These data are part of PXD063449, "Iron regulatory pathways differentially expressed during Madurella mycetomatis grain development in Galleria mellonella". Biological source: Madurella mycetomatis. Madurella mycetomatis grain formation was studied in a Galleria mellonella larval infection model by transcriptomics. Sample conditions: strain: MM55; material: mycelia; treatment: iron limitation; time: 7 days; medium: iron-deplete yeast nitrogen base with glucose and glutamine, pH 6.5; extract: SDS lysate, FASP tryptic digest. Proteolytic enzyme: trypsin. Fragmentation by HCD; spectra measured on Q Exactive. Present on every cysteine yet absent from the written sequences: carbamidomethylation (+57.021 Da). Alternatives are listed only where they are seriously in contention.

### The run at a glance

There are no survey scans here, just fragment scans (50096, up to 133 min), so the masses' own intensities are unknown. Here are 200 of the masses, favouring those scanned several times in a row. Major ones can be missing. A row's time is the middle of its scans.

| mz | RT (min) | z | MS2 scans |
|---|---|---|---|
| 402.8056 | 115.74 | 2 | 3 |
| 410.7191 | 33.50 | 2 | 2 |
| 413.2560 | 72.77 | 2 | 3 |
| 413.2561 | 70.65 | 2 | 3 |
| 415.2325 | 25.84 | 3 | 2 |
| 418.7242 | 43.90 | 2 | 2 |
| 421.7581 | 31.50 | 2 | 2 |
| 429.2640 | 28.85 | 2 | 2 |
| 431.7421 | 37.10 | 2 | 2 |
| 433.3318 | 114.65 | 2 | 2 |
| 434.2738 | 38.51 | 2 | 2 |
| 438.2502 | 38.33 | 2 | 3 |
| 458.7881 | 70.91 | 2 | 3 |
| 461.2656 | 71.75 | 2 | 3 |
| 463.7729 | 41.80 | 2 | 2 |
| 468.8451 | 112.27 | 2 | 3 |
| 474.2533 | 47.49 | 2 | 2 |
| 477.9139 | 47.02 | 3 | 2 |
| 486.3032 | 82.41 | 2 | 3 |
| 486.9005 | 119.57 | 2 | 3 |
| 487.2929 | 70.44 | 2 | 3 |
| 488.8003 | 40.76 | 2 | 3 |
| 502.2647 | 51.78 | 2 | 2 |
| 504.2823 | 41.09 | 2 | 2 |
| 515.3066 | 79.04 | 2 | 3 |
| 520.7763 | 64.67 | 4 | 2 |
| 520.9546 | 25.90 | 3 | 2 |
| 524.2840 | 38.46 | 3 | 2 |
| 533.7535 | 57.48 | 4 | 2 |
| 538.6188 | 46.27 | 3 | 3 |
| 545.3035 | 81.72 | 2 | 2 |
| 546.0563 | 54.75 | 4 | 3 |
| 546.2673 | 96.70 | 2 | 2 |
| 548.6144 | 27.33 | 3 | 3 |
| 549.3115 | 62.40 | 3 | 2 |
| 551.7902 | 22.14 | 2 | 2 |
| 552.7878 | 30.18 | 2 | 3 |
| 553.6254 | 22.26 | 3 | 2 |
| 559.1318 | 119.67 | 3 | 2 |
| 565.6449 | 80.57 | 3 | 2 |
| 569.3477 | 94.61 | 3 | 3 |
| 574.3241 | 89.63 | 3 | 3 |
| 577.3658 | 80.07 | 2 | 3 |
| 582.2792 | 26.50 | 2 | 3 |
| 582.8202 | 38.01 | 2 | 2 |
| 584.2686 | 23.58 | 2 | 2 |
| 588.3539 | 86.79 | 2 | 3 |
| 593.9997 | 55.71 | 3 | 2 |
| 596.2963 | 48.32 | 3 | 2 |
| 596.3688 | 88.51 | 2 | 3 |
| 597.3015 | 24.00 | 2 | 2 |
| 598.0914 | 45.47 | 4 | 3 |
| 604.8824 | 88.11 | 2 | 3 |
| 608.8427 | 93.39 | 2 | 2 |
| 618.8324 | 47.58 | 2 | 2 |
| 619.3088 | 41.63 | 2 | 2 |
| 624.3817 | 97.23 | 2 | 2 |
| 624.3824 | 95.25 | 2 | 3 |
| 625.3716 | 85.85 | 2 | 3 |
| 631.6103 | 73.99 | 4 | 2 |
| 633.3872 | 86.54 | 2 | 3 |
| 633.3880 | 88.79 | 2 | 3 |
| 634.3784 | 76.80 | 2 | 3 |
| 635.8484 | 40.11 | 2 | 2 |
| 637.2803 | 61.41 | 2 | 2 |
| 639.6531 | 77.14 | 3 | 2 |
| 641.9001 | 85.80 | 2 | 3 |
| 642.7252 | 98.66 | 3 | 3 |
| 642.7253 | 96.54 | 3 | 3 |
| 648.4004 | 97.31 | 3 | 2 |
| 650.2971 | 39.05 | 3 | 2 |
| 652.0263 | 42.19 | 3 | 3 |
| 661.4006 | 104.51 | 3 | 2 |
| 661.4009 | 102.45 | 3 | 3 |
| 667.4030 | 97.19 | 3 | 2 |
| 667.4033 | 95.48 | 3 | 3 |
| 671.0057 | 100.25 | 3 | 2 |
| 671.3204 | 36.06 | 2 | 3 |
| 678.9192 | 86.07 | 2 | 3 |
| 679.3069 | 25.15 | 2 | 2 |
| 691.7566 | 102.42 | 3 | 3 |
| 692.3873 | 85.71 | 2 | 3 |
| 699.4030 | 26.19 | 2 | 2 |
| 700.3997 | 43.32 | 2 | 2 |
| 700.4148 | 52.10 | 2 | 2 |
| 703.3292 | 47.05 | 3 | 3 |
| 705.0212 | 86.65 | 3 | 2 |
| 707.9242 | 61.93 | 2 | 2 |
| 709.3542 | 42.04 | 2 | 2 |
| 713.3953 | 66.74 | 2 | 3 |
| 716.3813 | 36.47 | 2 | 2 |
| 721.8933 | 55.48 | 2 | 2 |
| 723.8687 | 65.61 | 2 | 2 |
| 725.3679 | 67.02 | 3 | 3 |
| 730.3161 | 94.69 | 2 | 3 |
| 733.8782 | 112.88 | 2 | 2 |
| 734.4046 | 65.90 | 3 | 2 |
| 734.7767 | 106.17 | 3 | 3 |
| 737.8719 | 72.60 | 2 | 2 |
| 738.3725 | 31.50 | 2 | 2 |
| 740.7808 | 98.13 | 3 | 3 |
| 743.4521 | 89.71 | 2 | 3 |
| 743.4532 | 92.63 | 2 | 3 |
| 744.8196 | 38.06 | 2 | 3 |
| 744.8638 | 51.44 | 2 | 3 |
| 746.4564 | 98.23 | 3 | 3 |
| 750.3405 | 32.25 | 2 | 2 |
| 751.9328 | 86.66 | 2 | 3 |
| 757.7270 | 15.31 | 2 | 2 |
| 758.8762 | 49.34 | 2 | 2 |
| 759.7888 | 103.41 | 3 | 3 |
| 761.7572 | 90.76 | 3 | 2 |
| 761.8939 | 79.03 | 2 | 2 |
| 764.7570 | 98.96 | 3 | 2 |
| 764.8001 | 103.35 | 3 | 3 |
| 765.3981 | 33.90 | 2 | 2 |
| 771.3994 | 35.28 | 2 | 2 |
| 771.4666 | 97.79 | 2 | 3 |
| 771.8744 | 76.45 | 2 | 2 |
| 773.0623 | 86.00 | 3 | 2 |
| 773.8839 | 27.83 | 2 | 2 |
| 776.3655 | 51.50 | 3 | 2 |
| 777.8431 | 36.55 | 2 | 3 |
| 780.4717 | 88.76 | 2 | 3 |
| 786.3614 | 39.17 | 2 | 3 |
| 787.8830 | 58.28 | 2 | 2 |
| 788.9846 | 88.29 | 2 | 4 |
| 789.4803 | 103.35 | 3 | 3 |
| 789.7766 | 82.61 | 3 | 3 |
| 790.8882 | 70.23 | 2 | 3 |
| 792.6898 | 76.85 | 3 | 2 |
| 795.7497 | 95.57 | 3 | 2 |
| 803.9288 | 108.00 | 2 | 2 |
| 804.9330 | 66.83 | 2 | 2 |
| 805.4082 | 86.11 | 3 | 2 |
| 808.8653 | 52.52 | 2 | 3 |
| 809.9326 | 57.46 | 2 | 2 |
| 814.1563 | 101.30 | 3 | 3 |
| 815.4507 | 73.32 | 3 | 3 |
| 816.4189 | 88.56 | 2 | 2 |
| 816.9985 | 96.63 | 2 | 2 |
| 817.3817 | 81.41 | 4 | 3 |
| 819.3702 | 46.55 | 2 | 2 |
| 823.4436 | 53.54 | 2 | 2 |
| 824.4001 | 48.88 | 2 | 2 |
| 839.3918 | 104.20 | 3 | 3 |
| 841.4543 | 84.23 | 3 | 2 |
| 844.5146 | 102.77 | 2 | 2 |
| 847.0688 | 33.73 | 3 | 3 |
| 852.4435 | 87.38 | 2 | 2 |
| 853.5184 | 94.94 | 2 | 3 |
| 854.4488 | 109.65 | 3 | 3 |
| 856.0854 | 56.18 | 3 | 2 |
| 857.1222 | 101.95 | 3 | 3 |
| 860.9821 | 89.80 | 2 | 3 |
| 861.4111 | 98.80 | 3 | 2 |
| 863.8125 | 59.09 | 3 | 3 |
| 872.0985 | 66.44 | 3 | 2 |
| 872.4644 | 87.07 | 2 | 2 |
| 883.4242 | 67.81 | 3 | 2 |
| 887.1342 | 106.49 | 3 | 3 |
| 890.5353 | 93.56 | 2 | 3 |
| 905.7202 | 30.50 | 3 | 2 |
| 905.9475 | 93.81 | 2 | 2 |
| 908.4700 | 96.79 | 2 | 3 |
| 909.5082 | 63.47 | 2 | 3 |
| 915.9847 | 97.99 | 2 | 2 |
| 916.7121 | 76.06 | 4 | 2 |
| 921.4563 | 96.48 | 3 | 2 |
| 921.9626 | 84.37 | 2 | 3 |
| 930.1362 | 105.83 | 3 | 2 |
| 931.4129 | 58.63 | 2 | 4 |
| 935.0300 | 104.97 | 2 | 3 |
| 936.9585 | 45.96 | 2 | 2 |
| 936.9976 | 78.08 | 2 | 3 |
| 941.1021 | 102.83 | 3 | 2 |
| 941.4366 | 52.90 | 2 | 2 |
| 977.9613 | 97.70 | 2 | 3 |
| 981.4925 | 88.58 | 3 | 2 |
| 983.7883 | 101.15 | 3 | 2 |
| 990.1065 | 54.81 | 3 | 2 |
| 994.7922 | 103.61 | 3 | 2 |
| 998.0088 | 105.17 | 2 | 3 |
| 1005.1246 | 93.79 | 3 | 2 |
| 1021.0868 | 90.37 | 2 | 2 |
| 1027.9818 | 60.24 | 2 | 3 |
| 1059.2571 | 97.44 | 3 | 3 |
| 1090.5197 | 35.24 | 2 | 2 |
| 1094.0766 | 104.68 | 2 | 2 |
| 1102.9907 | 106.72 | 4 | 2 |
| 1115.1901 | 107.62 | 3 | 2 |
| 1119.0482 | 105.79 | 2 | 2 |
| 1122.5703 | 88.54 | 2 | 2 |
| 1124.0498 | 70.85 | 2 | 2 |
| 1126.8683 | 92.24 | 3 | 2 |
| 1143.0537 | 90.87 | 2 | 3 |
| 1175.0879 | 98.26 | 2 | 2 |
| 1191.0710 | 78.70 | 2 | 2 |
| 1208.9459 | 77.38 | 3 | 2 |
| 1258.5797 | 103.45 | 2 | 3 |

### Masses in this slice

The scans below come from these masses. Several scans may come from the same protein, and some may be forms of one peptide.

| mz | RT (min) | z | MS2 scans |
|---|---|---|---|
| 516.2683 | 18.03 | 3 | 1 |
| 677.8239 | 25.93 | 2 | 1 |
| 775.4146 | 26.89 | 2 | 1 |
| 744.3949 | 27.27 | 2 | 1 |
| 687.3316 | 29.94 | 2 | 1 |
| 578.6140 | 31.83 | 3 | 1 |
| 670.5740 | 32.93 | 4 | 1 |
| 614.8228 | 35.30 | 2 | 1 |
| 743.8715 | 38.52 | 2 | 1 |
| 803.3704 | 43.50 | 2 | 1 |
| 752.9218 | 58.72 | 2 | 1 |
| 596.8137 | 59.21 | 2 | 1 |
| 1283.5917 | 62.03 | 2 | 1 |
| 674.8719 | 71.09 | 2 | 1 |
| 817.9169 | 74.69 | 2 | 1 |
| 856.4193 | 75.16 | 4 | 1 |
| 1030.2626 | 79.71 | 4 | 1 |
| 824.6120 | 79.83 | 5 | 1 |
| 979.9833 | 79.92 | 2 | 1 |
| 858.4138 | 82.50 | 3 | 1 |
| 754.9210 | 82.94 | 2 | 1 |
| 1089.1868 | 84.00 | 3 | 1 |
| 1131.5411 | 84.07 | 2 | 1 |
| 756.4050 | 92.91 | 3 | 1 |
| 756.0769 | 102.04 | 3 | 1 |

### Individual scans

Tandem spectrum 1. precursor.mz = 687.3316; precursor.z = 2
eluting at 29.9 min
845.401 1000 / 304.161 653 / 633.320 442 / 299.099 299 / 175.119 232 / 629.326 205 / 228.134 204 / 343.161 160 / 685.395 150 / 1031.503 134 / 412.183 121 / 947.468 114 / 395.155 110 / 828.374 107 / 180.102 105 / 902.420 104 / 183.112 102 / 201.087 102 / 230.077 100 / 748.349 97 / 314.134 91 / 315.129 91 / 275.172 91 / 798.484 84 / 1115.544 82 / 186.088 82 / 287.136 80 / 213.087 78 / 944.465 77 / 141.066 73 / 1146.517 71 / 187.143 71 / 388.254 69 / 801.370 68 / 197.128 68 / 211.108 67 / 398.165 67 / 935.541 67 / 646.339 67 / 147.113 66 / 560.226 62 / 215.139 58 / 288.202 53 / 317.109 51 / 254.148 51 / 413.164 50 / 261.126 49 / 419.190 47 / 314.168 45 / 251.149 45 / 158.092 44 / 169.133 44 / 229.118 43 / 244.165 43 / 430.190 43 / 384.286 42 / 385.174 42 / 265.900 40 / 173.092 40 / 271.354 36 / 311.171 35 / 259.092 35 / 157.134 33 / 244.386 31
Assigned peaks: 175.12 -> y1 +R | 304.16 -> y2 +E | 419.19 -> y3 +D | 633.32 -> y5 +TI | 748.35 -> y6 +D | 845.40 -> y7 +P | 944.47 -> y8 +V | 1031.50 -> y9 +S | 1146.52 -> y10 +D | 228.13 -> b2 +IN | 343.16 -> b3 +D | 430.19 -> b4 +S | 158.09 -> y1-NH3 | 287.14 -> y2-NH3 | 828.37 -> y7-NH3 | 211.11 -> b2-NH3 | 412.18 -> b4-H2O | 413.16 -> b4-NH3 | 169.13 -> int. VP-CO | 187.14 -> int. TI-CO | 197.13 -> int. VP | 213.09 -> int. PD | 215.14 -> int. TI | 229.12 -> int. ID | 230.08 -> int. ND | 299.10 -> int. NDS-H2O | 314.13 -> int. PDT | 317.11 -> int. NDS
Leading candidate: INDSVPDTIDER
How sure: 99%
Protein: Fimbrin (MMYC01_207740, A0A175VW66)

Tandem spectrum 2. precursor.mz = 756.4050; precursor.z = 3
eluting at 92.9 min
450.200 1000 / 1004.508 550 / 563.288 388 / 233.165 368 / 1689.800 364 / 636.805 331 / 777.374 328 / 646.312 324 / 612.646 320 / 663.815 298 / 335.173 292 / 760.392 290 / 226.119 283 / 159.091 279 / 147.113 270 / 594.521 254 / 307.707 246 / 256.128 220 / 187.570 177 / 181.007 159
Assigned peaks: 147.11 -> y1 +K | 335.17 -> y3 +GM | 450.20 -> y4 +N[Deamidated] | 563.29 -> y5 +L | 777.37 -> y7 +DV | 646.31 -> b6 | 1004.51 -> b10
Leading candidate: SFKDPAISTGIFLLDVLN[Deamidated]GMK
How sure: 90%
Protein: Fimbrin (MMYC01_207740, A0A175VW66)

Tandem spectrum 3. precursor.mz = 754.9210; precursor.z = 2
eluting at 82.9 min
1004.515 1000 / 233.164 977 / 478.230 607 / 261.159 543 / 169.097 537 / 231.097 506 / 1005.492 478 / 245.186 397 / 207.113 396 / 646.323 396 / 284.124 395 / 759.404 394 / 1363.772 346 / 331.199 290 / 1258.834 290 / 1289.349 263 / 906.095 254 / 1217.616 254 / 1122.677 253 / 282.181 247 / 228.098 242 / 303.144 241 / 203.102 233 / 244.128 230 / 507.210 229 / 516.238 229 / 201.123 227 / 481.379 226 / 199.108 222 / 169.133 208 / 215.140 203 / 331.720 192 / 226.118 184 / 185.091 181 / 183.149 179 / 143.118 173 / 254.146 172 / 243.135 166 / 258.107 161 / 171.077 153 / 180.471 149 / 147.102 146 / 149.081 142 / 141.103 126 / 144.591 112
Assigned peaks: 245.19 -> y2 +LL | 478.23 -> b4 | 646.32 -> b6 +PA | 759.40 -> b7 +I | 1004.52 -> b10 +STG | 207.11 -> a2 | 282.18 -> int. PAI | 284.12 -> int. DPA
Leading candidate: SFKDPAISTGIFLL
How sure: 80%
Protein: Fimbrin (MMYC01_207740, A0A175VW66), if the peptide is right

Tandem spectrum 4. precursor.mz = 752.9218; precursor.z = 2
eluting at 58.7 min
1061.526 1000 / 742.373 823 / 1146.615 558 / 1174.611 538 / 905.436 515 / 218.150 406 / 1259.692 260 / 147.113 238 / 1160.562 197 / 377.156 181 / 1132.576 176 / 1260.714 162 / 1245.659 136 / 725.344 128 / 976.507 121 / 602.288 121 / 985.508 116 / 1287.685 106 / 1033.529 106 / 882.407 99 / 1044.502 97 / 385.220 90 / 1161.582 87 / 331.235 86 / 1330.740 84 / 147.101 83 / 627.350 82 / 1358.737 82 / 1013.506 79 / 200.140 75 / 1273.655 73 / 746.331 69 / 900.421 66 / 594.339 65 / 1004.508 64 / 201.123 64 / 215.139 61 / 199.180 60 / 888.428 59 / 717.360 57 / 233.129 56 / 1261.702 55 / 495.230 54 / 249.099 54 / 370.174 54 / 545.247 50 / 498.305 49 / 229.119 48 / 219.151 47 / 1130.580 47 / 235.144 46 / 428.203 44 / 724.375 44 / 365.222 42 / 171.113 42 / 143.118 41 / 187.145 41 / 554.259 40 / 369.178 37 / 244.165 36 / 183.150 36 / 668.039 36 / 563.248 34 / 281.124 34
Assigned peaks: 147.11 -> y1 +K | 218.15 -> y2 +A | 331.24 -> y3 +I | 385.22 -> b3 +RVE | 498.31 -> b4 +L | 627.35 -> b5 +E | 742.37 -> b6 +D | 905.44 -> b7 +Y | 1004.51 -> b8 +V | 1061.53 -> b9 +G | 1174.61 -> b10 +L | 1287.69 -> b11 +I | 1358.74 -> b12 +A | 200.14 -> y2-H2O | 201.12 -> y2-NH3 | 1330.74 -> y12-H2O | 725.34 -> b6-NH3 | 1044.50 -> b9-NH3 | 976.51 -> a8 | 1033.53 -> a9 | 1146.62 -> a10 | 143.12 -> int. GL-CO | 171.11 -> int. GL | 229.12 -> int. VE | 219.15 -> y2 isotope
Leading candidate: RVELEDYVGLIAK
How sure: 99%
Protein: Fimbrin (MMYC01_207740, A0A175VW66)

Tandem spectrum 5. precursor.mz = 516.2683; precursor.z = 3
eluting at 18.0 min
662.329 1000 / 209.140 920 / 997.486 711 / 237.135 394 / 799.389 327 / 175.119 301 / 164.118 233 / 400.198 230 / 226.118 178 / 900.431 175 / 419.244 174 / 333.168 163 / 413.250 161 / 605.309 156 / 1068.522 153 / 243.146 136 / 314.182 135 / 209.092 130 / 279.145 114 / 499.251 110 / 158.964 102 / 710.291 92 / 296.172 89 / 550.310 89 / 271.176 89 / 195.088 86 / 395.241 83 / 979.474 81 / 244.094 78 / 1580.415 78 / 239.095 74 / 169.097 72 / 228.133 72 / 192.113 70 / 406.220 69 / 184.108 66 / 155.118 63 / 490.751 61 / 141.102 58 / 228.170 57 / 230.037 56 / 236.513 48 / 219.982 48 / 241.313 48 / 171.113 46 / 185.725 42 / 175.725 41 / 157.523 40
Assigned peaks: 175.12 -> y1 +R | 419.24 -> y3 +ML | 605.31 -> y5 +GE | 662.33 -> y6 +G | 799.39 -> y7 +H | 400.20 -> y7 2+ | 900.43 -> y8 +T | 997.49 -> y9 +P | 499.25 -> y9 2+ | 1068.52 -> y10 +A | 237.14 -> b2 +HV | 550.31 -> b5 +NKA | 271.18 -> y2-NH3 | 979.47 -> y9-H2O | 333.17 -> b3-H2O | 209.14 -> a2 | 141.10 -> int. AP-CO | 169.10 -> int. AP | 195.09 -> int. HG | 243.15 -> int. NK | 244.09 -> int. GGE | 314.18 -> int. NKA | 413.25 -> int. VNKA
Leading candidate: HVNKAPTHGGEMLR
How sure: 99%
Protein: Fimbrin (MMYC01_207740, A0A175VW66)

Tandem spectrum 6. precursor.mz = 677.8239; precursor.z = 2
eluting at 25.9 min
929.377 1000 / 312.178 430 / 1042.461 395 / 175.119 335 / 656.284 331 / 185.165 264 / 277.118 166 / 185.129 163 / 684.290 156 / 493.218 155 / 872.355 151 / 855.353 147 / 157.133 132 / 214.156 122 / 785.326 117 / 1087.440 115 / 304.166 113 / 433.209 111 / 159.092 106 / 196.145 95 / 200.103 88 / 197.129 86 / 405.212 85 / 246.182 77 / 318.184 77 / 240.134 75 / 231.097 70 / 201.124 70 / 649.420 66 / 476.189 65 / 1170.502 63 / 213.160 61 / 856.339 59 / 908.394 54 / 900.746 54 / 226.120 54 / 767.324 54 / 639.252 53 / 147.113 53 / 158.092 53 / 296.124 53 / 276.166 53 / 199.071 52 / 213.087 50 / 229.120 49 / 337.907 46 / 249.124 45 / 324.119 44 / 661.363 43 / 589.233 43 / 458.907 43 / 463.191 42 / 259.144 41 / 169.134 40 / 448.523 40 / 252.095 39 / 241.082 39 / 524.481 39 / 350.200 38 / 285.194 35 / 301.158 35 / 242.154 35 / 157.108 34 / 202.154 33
Assigned peaks: 175.12 -> y1 +R | 276.17 -> y2 +T | 493.22 -> y4 +GC | 656.28 -> y5 +Y | 785.33 -> y6 +E | 872.36 -> y7 +S | 929.38 -> y8 +G | 1042.46 -> y9 +I | 185.13 -> b2 +LA | 157.11 -> y1-H2O | 158.09 -> y1-NH3 | 476.19 -> y4-NH3 | 639.25 -> y5-NH3 | 157.13 -> a2 | 285.19 -> a3 | 200.10 -> int. AQ
Leading candidate: LAQIGSEYGCTR
How sure: 99%
Protein: Fimbrin (MMYC01_207740, A0A175VW66)

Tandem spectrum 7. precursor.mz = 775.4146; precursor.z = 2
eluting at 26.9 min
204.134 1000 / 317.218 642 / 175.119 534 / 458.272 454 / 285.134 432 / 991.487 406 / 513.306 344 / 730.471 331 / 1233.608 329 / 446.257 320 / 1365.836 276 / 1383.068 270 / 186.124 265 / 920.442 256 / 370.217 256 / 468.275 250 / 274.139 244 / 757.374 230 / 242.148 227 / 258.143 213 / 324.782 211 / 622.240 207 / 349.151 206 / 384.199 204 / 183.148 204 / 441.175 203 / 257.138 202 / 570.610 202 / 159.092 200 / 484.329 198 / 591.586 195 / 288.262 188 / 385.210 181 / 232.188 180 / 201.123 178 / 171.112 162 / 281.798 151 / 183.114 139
Assigned peaks: 204.13 -> y2 +GK | 317.22 -> y3 +L | 446.26 -> y4 +E | 757.37 -> b7 | 920.44 -> b8 +Y | 991.49 -> b9 +A | 1233.61 -> b11 +IE | 186.12 -> y2-H2O | 183.11 -> b2-NH3 | 349.15 -> int. NYA
Leading candidate: KAVENTNYAIELGK
How sure: 90%
Protein: Fimbrin (MMYC01_207740, A0A175VW66)

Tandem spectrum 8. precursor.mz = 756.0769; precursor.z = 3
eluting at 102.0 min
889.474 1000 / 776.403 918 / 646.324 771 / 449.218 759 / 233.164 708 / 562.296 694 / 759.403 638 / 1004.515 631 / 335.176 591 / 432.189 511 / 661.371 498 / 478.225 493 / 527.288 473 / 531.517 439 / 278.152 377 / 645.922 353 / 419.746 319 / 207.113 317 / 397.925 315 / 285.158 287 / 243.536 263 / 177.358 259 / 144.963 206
Relative to scan 2, this peptide measures about 0.98 Da lighter. Shared peaks include scan 2's b6, b10 and y3. Shifted by that mass: scan 2's y4 to 449.22, y5 to 562.30, y7 to 776.40.
Assigned peaks: 278.15 -> y2 +MK | 335.18 -> y3 +G | 449.22 -> y4 +N | 562.30 -> y5 +L | 661.37 -> y6 +V | 776.40 -> y7 +D | 889.47 -> y8 +L | 478.23 -> b4 | 646.32 -> b6 +PA | 759.40 -> b7 +I | 1004.52 -> b10 +STG | 432.19 -> y4-NH3 | 207.11 -> a2 | 285.16 -> int. LNG
Leading candidate: SFKDPAISTGIFLLDVLNGMK
How sure: 99%
Protein: Fimbrin (MMYC01_207740, A0A175VW66)

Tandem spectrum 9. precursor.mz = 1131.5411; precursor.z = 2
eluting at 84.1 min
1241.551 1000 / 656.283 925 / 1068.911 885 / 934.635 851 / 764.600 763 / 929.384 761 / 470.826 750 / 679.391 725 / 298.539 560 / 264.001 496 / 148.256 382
Assigned peaks: 656.28 -> y5 | 929.38 -> y8 +GSE | 1241.55 -> y11 +AQI
Leading candidate: DAENYTVLLAQIGSEYGCTR at M+2
How sure: 60%
Protein: Fimbrin (MMYC01_207740, A0A175VW66), if the peptide is right

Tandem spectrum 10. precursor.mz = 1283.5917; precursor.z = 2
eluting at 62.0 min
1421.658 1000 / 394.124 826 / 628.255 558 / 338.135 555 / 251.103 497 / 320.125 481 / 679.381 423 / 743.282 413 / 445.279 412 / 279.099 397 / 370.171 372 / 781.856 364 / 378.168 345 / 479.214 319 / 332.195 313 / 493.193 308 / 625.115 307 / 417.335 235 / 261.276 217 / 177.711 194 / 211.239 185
Assigned peaks: 332.20 -> y3 +NAK | 445.28 -> y4 +L | 679.38 -> y6 +AY | 1421.66 -> y13 | 338.14 -> b3 +SSY | 320.13 -> b3-H2O | 370.17 -> int. TPGN | 378.17 -> int. YVD | 394.12 -> int. DYD | 493.19 -> int. VDYD | 628.26 -> int. PGNTEE
Leading candidate: SSYVDYDLVTPGNTEEDAYLNAK at M+2
How sure: 60%
Protein: Fimbrin (MMYC01_207740, A0A175VW66), if the peptide is right

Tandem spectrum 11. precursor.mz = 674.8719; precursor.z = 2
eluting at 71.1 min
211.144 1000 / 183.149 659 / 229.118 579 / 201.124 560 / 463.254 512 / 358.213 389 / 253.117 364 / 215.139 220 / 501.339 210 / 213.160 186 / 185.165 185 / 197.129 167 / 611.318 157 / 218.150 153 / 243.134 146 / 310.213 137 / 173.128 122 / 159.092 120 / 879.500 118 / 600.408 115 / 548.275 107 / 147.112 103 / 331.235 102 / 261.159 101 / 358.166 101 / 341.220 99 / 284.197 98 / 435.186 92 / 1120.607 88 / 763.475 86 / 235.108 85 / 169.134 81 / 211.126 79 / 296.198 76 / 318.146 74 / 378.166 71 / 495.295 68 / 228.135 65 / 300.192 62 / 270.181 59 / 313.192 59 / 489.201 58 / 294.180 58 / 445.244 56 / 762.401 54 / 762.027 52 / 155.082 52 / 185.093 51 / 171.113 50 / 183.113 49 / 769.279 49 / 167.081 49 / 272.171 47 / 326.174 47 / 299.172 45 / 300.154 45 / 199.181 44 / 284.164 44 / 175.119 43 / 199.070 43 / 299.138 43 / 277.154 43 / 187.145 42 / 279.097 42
Compared with scan 4, this peptide measures about 156.10 Da lighter. Shared peaks include scan 4's y1, y2 and y3. Moved by the same mass: scan 4's b3 to 229.12 (b2 here).
Assigned peaks: 147.11 -> y1 +K | 218.15 -> y2 +A | 331.24 -> y3 +I | 501.34 -> y5 +GL | 600.41 -> y6 +V | 763.48 -> y7 +Y | 1120.61 -> y10 +LED | 229.12 -> b2 +VE | 201.12 -> a2 | 270.18 -> int. VGL | 284.20 -> int. GLI | 378.17 -> int. DYV | 435.19 -> int. DYVG
Leading candidate: VELEDYVGLIAK
How sure: 99%
Protein: Fimbrin (MMYC01_207740, A0A175VW66)

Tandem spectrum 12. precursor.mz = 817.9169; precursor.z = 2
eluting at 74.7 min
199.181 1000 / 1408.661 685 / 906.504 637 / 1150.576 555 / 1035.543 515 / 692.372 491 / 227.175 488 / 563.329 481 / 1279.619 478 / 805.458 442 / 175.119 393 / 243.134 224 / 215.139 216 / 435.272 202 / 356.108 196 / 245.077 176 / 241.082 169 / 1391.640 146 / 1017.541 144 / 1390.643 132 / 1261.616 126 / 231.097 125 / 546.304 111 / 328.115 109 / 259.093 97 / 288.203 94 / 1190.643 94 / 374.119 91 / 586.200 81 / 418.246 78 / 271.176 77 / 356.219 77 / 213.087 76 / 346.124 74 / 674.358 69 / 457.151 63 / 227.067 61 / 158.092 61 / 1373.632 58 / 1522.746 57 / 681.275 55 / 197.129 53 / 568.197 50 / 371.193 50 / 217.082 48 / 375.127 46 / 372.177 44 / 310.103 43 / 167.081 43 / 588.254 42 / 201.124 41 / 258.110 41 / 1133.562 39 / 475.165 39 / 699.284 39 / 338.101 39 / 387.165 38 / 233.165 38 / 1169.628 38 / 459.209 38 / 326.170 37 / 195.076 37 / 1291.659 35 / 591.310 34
Assigned peaks: 175.12 -> y1 +R | 288.20 -> y2 +L | 435.27 -> y3 +F | 563.33 -> y4 +Q | 692.37 -> y5 +E | 805.46 -> y6 +L | 906.50 -> y7 +T | 1035.54 -> y8 +E | 1150.58 -> y9 +D | 1279.62 -> y10 +E | 1408.66 -> y11 +E | 227.18 -> b2 +LL | 356.22 -> b3 +E | 158.09 -> y1-NH3 | 271.18 -> y2-NH3 | 418.25 -> y3-NH3 | 546.30 -> y4-NH3 | 674.36 -> y5-H2O | 1017.54 -> y8-H2O | 1261.62 -> y10-H2O | 1390.64 -> y11-H2O | 1391.64 -> y11-NH3 | 199.18 -> a2 | 197.13 -> int. TL-H2O | 213.09 -> int. ET-H2O | 215.14 -> int. TL | 217.08 -> int. ED-CO | 227.07 -> int. ED-H2O | 231.10 -> int. ET | 241.08 -> int. EE-H2O | 243.13 -> int. LE | 245.08 -> int. ED | 258.11 -> int. EQ | 259.09 -> int. EE | 328.12 -> int. DET-H2O | 346.12 -> int. DET | 356.11 -> int. EED-H2O | 371.19 -> int. LEQ | 372.18 -> int. LEE | 374.12 -> int. EED | 459.21 -> int. DETL | 475.17 -> int. EDET
Leading candidate: LLEEDETLEQFLR
How sure: 99%
Protein: Fimbrin (MMYC01_207740, A0A175VW66)

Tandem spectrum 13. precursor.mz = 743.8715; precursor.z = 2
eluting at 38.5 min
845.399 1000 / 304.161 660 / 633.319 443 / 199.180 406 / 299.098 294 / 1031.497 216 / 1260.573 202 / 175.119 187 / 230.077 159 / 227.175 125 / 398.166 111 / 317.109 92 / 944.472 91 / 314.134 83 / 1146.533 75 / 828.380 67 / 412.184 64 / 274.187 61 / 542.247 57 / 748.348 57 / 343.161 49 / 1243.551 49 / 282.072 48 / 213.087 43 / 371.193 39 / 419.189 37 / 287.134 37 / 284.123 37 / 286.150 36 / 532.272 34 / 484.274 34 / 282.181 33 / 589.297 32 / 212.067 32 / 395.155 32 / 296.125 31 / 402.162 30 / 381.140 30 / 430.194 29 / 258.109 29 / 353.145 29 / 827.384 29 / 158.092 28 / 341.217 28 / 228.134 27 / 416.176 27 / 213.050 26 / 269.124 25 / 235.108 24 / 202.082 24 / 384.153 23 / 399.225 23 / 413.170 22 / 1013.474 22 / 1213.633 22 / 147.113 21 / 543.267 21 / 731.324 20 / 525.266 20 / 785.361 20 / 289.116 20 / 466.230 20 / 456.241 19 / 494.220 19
Relative to scan 1, the neutral mass is about 113.08 Da heavier. Recurring here: that scan's y2, y3, y5, y6, y7, y8, y9 and y10. Moved by the same mass: scan 1's b2 to 341.22 (b3 here), b3 to 456.24 (b4 here).
Assigned peaks: 175.12 -> y1 +R | 304.16 -> y2 +E | 419.19 -> y3 +D | 532.27 -> y4 +I | 633.32 -> y5 +T | 748.35 -> y6 +D | 845.40 -> y7 +P | 944.47 -> y8 +V | 1031.50 -> y9 +S | 1146.53 -> y10 +D | 1260.57 -> y11 +N | 227.18 -> b2 +LI | 341.22 -> b3 +N | 456.24 -> b4 +D | 158.09 -> y1-NH3 | 286.15 -> y2-H2O | 287.13 -> y2-NH3 | 402.16 -> y3-NH3 | 731.32 -> y6-NH3 | 827.38 -> y7-H2O | 828.38 -> y7-NH3 | 1243.55 -> y11-NH3 | 525.27 -> b5-H2O | 199.18 -> a2 | 202.08 -> int. ND-CO | 213.09 -> int. PD | 228.13 -> int. IN | 230.08 -> int. ND | 296.13 -> int. PDT-H2O | 299.10 -> int. NDS-H2O | 314.13 -> int. PDT | 317.11 -> int. NDS | 343.16 -> int. IND | 416.18 -> int. NDSV | 430.19 -> int. INDS | 542.25 -> int. PDTID
Leading candidate: LINDSVPDTIDER
How sure: 99%
Protein: Fimbrin (MMYC01_207740, A0A175VW66)

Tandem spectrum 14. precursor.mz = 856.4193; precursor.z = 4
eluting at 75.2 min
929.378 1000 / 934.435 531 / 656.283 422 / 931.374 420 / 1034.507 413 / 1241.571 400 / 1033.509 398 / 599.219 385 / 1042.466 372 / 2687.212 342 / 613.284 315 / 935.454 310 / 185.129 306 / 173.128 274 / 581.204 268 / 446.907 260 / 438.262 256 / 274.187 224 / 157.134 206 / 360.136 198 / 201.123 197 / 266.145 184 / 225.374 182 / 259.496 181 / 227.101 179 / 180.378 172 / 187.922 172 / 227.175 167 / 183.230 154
Assigned peaks: 656.28 -> y5 | 929.38 -> y8 +GSE | 1042.47 -> y9 +I | 1241.57 -> y11 +AQ | 934.44 -> b8 | 1033.51 -> b9 +V | 1034.51 -> b9 isotope
Leading candidate: RVQNFSSDVKDAENYTVLLAQIGSEYGCTR at M+2
How sure: 40%
Not ruled out: RVQNFSSDVKDAEN[Deamidated]YTVLLAQIGSEYGCTR at M+1 (confidence 15%)
A deamidated peptide is hard to tell from a heavier isotope of the unmodified one.
Protein: Fimbrin (MMYC01_207740, A0A175VW66), if the peptide is right

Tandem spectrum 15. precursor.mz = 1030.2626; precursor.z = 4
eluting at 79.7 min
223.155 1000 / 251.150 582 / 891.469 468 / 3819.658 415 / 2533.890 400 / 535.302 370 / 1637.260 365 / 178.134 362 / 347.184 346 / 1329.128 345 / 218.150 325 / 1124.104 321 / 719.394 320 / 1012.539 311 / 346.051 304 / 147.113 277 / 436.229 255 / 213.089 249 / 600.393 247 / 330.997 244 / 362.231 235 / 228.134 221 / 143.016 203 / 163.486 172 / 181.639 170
Assigned peaks: 147.11 -> y1 +K | 218.15 -> y2 +A | 251.15 -> b2 +HI | 436.23 -> b4 +NA | 535.30 -> b5 +V | 891.47 -> b9 | 1637.26 -> b29 2+ | 347.18 -> b3-H2O | 223.16 -> a2 | 213.09 -> int. DP | 228.13 -> int. IN
Leading candidate: HINAVLAGDPDIGNRLPFPTDTFEMFDECKDGLVLAK at M+2
How sure: 60%
Protein: Fimbrin (MMYC01_207740, A0A175VW66), if the peptide is right

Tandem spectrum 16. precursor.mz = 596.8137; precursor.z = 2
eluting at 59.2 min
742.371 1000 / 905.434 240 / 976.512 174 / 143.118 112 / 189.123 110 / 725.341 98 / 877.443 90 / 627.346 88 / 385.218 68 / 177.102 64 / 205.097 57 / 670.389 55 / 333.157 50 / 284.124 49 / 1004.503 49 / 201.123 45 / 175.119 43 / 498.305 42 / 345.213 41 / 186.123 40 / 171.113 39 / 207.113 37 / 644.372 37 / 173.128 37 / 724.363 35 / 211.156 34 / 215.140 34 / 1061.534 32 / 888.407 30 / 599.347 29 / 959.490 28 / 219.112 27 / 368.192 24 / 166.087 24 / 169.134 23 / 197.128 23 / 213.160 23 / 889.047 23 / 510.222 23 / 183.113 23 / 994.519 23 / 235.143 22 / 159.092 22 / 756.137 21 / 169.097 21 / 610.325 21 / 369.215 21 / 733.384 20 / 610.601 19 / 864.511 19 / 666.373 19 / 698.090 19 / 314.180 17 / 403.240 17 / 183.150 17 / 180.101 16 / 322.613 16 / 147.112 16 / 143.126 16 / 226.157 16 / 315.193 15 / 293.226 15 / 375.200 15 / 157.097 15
Compared with scan 4, the neutral mass is about 312.22 Da lighter. Shared peaks include that scan's b3, b4, b5, b6, b7, b8 and b9.
Assigned peaks: 189.12 -> y2 +GL | 385.22 -> b3 +RVE | 498.31 -> b4 +L | 627.35 -> b5 +E | 314.18 -> b5 2+ | 742.37 -> b6 +D | 905.43 -> b7 +Y | 1004.50 -> b8 +V | 1061.53 -> b9 +G | 171.11 -> y2-H2O | 368.19 -> b3-NH3 | 610.33 -> b5-NH3 | 724.36 -> b6-H2O | 725.34 -> b6-NH3 | 888.41 -> b7-NH3 | 599.35 -> a5 | 877.44 -> a7 | 976.51 -> a8 | 157.10 -> int. VG
Leading candidate: RVELEDYVGL
How sure: 99%
Protein: Fimbrin (MMYC01_207740, A0A175VW66)

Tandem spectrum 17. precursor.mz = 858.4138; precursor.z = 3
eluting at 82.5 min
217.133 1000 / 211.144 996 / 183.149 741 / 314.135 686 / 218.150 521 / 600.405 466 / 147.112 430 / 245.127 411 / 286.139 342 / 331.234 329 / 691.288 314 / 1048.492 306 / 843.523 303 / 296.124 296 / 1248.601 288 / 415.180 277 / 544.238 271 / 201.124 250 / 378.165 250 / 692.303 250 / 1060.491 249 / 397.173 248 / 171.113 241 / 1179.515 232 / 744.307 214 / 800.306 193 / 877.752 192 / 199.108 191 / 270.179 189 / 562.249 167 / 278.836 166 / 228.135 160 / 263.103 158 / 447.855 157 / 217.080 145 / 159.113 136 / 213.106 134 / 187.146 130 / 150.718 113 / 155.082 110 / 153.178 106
Assigned peaks: 147.11 -> y1 +K | 218.15 -> y2 +A | 331.23 -> y3 +L | 600.41 -> y6 +GLV | 843.52 -> y8 +KD | 211.14 -> b2 +LP | 1048.49 -> b9 | 201.12 -> y2-NH3 | 183.15 -> a2 | 270.18 -> int. GLV | 286.14 -> int. DGL | 296.12 -> int. PTD-H2O | 314.14 -> int. PTD | 378.17 -> int. TFE | 415.18 -> int. PTDT | 562.25 -> int. PTDTF | 691.29 -> int. PTDTFE
Leading candidate: LPFPTDTFEMFDECKDGLVLAK
How sure: 90%
Protein: Fimbrin (MMYC01_207740, A0A175VW66)

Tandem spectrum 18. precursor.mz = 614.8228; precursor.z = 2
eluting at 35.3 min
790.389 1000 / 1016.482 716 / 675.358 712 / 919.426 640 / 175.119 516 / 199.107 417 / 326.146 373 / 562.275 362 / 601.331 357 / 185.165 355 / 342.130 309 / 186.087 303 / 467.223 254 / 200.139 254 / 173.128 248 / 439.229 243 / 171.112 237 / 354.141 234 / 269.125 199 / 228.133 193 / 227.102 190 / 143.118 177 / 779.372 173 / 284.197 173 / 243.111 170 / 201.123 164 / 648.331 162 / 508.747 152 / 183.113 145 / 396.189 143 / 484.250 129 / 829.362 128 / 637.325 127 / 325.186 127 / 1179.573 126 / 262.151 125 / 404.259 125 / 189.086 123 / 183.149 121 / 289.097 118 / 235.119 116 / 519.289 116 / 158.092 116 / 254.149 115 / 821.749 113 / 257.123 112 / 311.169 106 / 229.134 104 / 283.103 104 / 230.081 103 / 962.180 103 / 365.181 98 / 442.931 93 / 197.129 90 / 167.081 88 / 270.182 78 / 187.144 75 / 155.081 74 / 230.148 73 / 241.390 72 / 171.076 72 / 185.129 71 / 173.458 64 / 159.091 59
Assigned peaks: 175.12 -> y1 +R | 562.28 -> y4 +CQV | 675.36 -> y5 +I | 790.39 -> y6 +D | 919.43 -> y7 +E | 1016.48 -> y8 +P | 508.75 -> y8 2+ | 158.09 -> y1-NH3 | 185.17 -> a2 | 342.13 -> int. PED
Leading candidate: LVPEDICQVR
How sure: 99%
Protein: Fimbrin (MMYC01_207740, A0A175VW66)

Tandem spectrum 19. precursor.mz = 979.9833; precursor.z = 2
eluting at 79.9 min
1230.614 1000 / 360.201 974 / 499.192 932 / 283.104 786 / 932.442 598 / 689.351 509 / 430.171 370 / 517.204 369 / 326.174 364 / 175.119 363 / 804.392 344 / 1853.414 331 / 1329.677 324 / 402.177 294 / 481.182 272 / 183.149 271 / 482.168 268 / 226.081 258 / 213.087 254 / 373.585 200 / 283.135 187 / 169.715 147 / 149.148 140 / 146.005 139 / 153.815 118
Assigned peaks: 175.12 -> y1 +R | 360.20 -> y3 +GQ | 689.35 -> y6 +ITD | 804.39 -> y7 +D | 932.44 -> y9 +GA | 1230.61 -> y12 +GIQ | 1329.68 -> y13 +V | 226.08 -> b2 +[Gln->pyro-Glu]-QN | 283.10 -> b3 +G | 430.17 -> b4 +F | 517.20 -> b5 +S | 499.19 -> b5-H2O | 402.18 -> a4
Leading candidate: [Gln->pyro-Glu]-QNGFSLVGIQGADITDGQR
How sure: 99%
Protein: Fimbrin (MMYC01_207740, A0A175VW66)

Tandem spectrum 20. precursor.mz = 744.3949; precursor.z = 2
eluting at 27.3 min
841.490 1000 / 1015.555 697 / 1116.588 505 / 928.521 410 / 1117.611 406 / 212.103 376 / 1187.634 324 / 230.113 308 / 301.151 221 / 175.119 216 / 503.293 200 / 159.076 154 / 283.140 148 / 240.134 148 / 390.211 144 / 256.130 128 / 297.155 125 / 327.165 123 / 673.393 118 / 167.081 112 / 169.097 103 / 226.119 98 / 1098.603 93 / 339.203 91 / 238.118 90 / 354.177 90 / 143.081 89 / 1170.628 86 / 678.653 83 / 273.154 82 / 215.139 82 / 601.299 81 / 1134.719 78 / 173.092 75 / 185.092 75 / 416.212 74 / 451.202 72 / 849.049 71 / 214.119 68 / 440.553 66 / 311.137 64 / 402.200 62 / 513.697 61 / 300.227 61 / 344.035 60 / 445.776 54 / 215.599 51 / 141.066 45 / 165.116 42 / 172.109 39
Assigned peaks: 175.12 -> y1 +R | 390.21 -> y3 +SQ | 503.29 -> y4 +I | 673.39 -> y6 +AV | 841.49 -> y8 +PA | 928.52 -> y9 +S | 1015.56 -> y10 +S | 1116.59 -> y11 +T | 1187.63 -> y12 +A | 159.08 -> b2 +AS | 230.11 -> b3 +A | 301.15 -> b4 +A | 1098.60 -> y11-H2O | 1170.63 -> y12-NH3 | 141.07 -> b2-H2O | 212.10 -> b3-H2O | 283.14 -> b4-H2O | 354.18 -> b5-H2O | 273.15 -> a4 | 143.08 -> int. AA | 167.08 -> int. SP-H2O | 169.10 -> int. PA | 173.09 -> int. AT | 185.09 -> int. SP | 214.12 -> int. AAA | 238.12 -> int. SPA-H2O | 240.13 -> int. PAA | 256.13 -> int. SPA | 327.17 -> int. SPAA | 339.20 -> int. PAAV
Leading candidate: ASAAATSSPAAVISQR
How sure: 99%
Protein: Fimbrin (MMYC01_207740, A0A175VW66)

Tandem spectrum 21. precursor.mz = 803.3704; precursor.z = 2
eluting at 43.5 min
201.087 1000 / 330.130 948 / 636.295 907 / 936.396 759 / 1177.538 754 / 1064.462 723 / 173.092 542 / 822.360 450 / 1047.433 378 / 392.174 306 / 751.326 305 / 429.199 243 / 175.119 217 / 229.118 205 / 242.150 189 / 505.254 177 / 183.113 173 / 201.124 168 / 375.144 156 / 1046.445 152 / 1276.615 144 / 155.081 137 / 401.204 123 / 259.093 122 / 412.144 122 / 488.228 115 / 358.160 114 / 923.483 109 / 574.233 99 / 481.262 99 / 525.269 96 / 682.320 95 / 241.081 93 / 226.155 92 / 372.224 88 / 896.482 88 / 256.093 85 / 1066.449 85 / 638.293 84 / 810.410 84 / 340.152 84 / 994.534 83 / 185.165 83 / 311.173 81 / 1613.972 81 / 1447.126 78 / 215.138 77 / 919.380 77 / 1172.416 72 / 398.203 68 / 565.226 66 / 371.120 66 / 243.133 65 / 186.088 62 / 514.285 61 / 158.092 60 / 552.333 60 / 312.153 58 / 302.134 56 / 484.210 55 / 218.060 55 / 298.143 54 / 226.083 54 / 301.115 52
Assigned peaks: 175.12 -> y1 +R | 392.17 -> y3 +GC | 505.25 -> y4 +L | 636.30 -> y5 +M | 751.33 -> y6 +D | 822.36 -> y7 +A | 936.40 -> y8 +N | 1064.46 -> y9 +Q | 1177.54 -> y10 +L | 1276.62 -> y11 +V | 201.09 -> b2 +AE | 330.13 -> b3 +E | 429.20 -> b4 +V | 158.09 -> y1-NH3 | 375.14 -> y3-NH3 | 488.23 -> y4-NH3 | 919.38 -> y8-NH3 | 1046.45 -> y9-H2O | 1047.43 -> y9-NH3 | 173.09 -> a2 | 302.13 -> a3 | 401.20 -> a4 | 186.09 -> int. NA | 201.12 -> int. EV-CO | 218.06 -> int. GC | 229.12 -> int. EV | 241.08 -> int. EE-H2O | 242.15 -> int. LQ | 259.09 -> int. EE | 301.12 -> int. NAD | 340.15 -> int. EEV-H2O | 358.16 -> int. EEV
Leading candidate: AEEVLQNADMLGCR
How sure: 99%
Protein: Fimbrin (MMYC01_207740, A0A175VW66)

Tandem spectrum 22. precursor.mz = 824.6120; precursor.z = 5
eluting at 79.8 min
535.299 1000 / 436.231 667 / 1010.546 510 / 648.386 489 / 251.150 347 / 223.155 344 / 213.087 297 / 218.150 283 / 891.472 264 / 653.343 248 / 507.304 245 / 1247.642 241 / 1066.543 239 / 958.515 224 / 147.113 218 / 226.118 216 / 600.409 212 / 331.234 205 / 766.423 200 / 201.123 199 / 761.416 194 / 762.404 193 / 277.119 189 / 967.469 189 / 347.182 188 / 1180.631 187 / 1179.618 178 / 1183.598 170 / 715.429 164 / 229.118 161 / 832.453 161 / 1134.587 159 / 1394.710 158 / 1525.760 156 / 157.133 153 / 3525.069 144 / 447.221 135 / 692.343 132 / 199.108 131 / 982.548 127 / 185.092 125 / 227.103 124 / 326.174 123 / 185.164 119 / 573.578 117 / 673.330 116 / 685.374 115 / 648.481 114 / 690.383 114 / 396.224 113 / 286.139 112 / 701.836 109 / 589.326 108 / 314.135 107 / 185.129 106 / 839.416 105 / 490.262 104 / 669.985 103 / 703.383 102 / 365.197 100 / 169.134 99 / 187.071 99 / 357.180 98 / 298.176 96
Assigned peaks: 147.11 -> y1 +K | 218.15 -> y2 +A | 331.23 -> y3 +L | 600.41 -> y6 +GLV | 715.43 -> y7 +D | 1247.64 -> y11 | 1394.71 -> y12 +F | 1525.76 -> y13 +M | 967.47 -> y25 3+ | 251.15 -> b2 +HI | 365.20 -> b3 +N | 436.23 -> b4 +A | 535.30 -> b5 +V | 648.39 -> b6 +L | 891.47 -> b9 +AGD | 201.12 -> y2-NH3 | 347.18 -> b3-H2O | 223.16 -> a2 | 507.30 -> a5 | 157.13 -> int. LA-CO | 185.09 -> int. DP-CO | 185.13 -> int. LA | 199.11 -> int. PT | 213.09 -> int. DP | 229.12 -> int. DI | 277.12 -> int. FE | 286.14 -> int. DIG | 314.14 -> int. PTD | 326.17 -> int. PDI | 357.18 -> int. LAGD
Leading candidate: HINAVLAGDPDIGNRLPFPTDTFEMFDECKDGLVLAK at M+3
How sure: 90%
Protein: Fimbrin (MMYC01_207740, A0A175VW66)

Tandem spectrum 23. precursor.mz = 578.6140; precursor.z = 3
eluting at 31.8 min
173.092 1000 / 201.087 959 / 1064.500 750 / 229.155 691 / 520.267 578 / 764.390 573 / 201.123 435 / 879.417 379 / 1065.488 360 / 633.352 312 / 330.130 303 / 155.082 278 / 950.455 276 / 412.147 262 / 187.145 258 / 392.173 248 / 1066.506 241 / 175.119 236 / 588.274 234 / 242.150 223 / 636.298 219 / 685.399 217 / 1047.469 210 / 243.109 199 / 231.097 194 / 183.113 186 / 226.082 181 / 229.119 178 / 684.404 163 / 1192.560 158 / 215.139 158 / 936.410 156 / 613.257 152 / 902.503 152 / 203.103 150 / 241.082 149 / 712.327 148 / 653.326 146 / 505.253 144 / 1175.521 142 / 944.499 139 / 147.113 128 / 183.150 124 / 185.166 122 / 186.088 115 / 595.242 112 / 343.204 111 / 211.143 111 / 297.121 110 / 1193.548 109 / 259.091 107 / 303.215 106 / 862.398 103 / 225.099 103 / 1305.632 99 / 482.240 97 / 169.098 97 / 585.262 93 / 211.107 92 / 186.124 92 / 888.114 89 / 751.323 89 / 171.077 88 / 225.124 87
Against scan 21, this peptide measures about 128.09 Da heavier. The peaks in common include that scan's b2 and b3. Shifted by that mass: scan 21's y1 to 303.22 (y2 here), y3 to 520.27 (y4 here), y4 to 633.35 (y5 here), y5 to 764.39 (y6 here), y6 to 879.42 (y7 here).
Assigned peaks: 147.11 -> y1 +K | 303.22 -> y2 +R | 520.27 -> y4 +GC | 633.35 -> y5 +L | 764.39 -> y6 +M | 879.42 -> y7 +D | 950.46 -> y8 +A | 1064.50 -> y9 +N | 1192.56 -> y10 +Q | 1305.63 -> y11 +L | 653.33 -> y11 2+ | 201.09 -> b2 +AE | 330.13 -> b3 +E | 862.40 -> y7-NH3 | 1047.47 -> y9-NH3 | 1175.52 -> y10-NH3 | 588.27 -> y10-NH3 2+ | 173.09 -> a2 | 186.09 -> int. NA | 201.12 -> int. EV-CO | 211.11 -> int. EV-H2O | 229.12 -> int. EV | 231.10 -> int. EE-CO | 241.08 -> int. EE-H2O | 242.15 -> int. LQ | 243.11 -> int. QN | 259.09 -> int. EE
Leading candidate: AEEVLQNADMLGCRK
How sure: 99%
Protein: Fimbrin (MMYC01_207740, A0A175VW66)

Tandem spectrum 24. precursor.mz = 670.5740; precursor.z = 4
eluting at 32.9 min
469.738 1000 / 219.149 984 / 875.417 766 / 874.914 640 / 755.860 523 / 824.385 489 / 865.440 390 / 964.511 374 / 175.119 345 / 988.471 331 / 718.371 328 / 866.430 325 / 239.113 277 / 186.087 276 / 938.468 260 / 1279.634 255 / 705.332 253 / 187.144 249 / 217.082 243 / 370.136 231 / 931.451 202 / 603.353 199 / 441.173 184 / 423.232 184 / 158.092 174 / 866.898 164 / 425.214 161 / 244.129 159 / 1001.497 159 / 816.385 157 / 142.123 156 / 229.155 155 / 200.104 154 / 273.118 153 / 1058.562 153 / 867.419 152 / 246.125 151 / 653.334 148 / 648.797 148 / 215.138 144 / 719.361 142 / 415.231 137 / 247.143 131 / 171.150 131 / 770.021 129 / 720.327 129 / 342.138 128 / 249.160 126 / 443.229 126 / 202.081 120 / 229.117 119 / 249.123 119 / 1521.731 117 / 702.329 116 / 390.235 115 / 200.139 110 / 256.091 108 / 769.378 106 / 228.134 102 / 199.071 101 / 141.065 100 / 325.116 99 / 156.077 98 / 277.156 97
Assigned peaks: 175.12 -> y1 +R | 423.23 -> y3 +FT | 653.33 -> y5 +TE | 938.47 -> y7 +ER | 469.74 -> y7 2+ | 648.80 -> y10 2+ +NED | 705.33 -> y11 2+ +I | 755.86 -> y12 2+ +T | 824.39 -> y13 2+ +H | 874.91 -> y14 2+ +T | 988.47 -> y16 2+ +NI | 247.14 -> b2 +FV | 931.45 -> b9 | 158.09 -> y1-NH3 | 219.15 -> a2 | 273.12 -> int. QGS | 875.42 -> y14 2+ isotope
Leading candidate: FVQGSNANITHTINEDERTEFTR
How sure: 99%
Protein: Fimbrin (MMYC01_207740, A0A175VW66)

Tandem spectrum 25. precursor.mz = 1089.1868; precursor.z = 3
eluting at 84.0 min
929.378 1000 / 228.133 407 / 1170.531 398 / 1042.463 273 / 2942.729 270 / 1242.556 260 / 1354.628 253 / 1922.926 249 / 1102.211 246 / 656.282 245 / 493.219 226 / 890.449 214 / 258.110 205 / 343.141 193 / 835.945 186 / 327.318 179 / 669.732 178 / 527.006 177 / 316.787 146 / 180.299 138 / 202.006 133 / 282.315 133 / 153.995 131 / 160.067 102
Assigned peaks: 493.22 -> y4 | 656.28 -> y5 +Y | 929.38 -> y8 +GSE | 1042.46 -> y9 +I | 1170.53 -> y10 +Q | 228.13 -> b2 +VQ
Leading candidate: VQNFSSDVKDAENYTVLLAQIGSEYGCTR at M+1
How sure: 85%
Protein: Fimbrin (MMYC01_207740, A0A175VW66)

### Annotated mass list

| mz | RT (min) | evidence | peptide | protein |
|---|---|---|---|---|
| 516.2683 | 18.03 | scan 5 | HVNKAPTHGGEMLR | Fimbrin (A0A175VW66) |
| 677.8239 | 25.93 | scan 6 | LAQIGSEYGCTR | Fimbrin (A0A175VW66) |
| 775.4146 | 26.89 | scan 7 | KAVENTNYAIELGK | Fimbrin (A0A175VW66) |
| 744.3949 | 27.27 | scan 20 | ASAAATSSPAAVISQR | Fimbrin (A0A175VW66) |
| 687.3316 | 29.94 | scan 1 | INDSVPDTIDER | Fimbrin (A0A175VW66) |
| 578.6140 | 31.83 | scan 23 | AEEVLQNADMLGCRK | Fimbrin (A0A175VW66) |
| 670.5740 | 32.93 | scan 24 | FVQGSNANITHTINEDERTEFTR | Fimbrin (A0A175VW66) |
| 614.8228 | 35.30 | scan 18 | LVPEDICQVR | Fimbrin (A0A175VW66) |
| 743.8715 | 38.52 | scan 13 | LINDSVPDTIDER | Fimbrin (A0A175VW66) |
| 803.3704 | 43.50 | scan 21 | AEEVLQNADMLGCR | Fimbrin (A0A175VW66) |
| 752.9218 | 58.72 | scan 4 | RVELEDYVGLIAK | Fimbrin (A0A175VW66) |
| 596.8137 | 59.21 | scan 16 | RVELEDYVGL | Fimbrin (A0A175VW66) |
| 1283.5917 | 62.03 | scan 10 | SSYVDYDLVTPGNTEEDAYLNAK at M+2 (uncertain) | Fimbrin (A0A175VW66), if the peptide is right |
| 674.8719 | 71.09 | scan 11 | VELEDYVGLIAK | Fimbrin (A0A175VW66) |
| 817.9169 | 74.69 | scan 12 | LLEEDETLEQFLR | Fimbrin (A0A175VW66) |
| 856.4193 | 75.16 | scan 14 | RVQNFSSDVKDAENYTVLLAQIGSEYGCTR at M+2 (only a guess) | Fimbrin (A0A175VW66), if the peptide is right |
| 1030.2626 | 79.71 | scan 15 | HINAVLAGDPDIGNRLPFPTDTFEMFDECKDGLVLAK at M+2 (uncertain) | Fimbrin (A0A175VW66), if the peptide is right |
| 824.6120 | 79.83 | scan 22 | HINAVLAGDPDIGNRLPFPTDTFEMFDECKDGLVLAK at M+3 | Fimbrin (A0A175VW66) |
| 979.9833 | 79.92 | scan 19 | [Gln->pyro-Glu]-QNGFSLVGIQGADITDGQR | Fimbrin (A0A175VW66) |
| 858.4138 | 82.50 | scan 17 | LPFPTDTFEMFDECKDGLVLAK | Fimbrin (A0A175VW66) |
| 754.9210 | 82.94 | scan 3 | SFKDPAISTGIFLL (uncertain) | Fimbrin (A0A175VW66), if the peptide is right |
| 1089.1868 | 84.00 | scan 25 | VQNFSSDVKDAENYTVLLAQIGSEYGCTR at M+1 | Fimbrin (A0A175VW66) |
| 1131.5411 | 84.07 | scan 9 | DAENYTVLLAQIGSEYGCTR at M+2 (uncertain) | Fimbrin (A0A175VW66), if the peptide is right |
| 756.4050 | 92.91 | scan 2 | SFKDPAISTGIFLLDVLN[Deamidated]GMK | Fimbrin (A0A175VW66) |
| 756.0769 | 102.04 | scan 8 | SFKDPAISTGIFLLDVLNGMK | Fimbrin (A0A175VW66) |

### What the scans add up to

- Scans 1, 2, 4, 5, 6, 7, 8, 11, 12, 13, 16, 17, 18, 19, 20, 21, 22, 23, 24 and 25: 19 peptides of Fimbrin (MMYC01_207740, A0A175VW66). These scans cover residues 70-82, 93-108, 125-197, 275-287, 311-339, 351-365, 461-474, 476-508, 563-583 and 621-630 of its 649 residues. Scans 3, 9, 10, 14 and 15 may belong here too.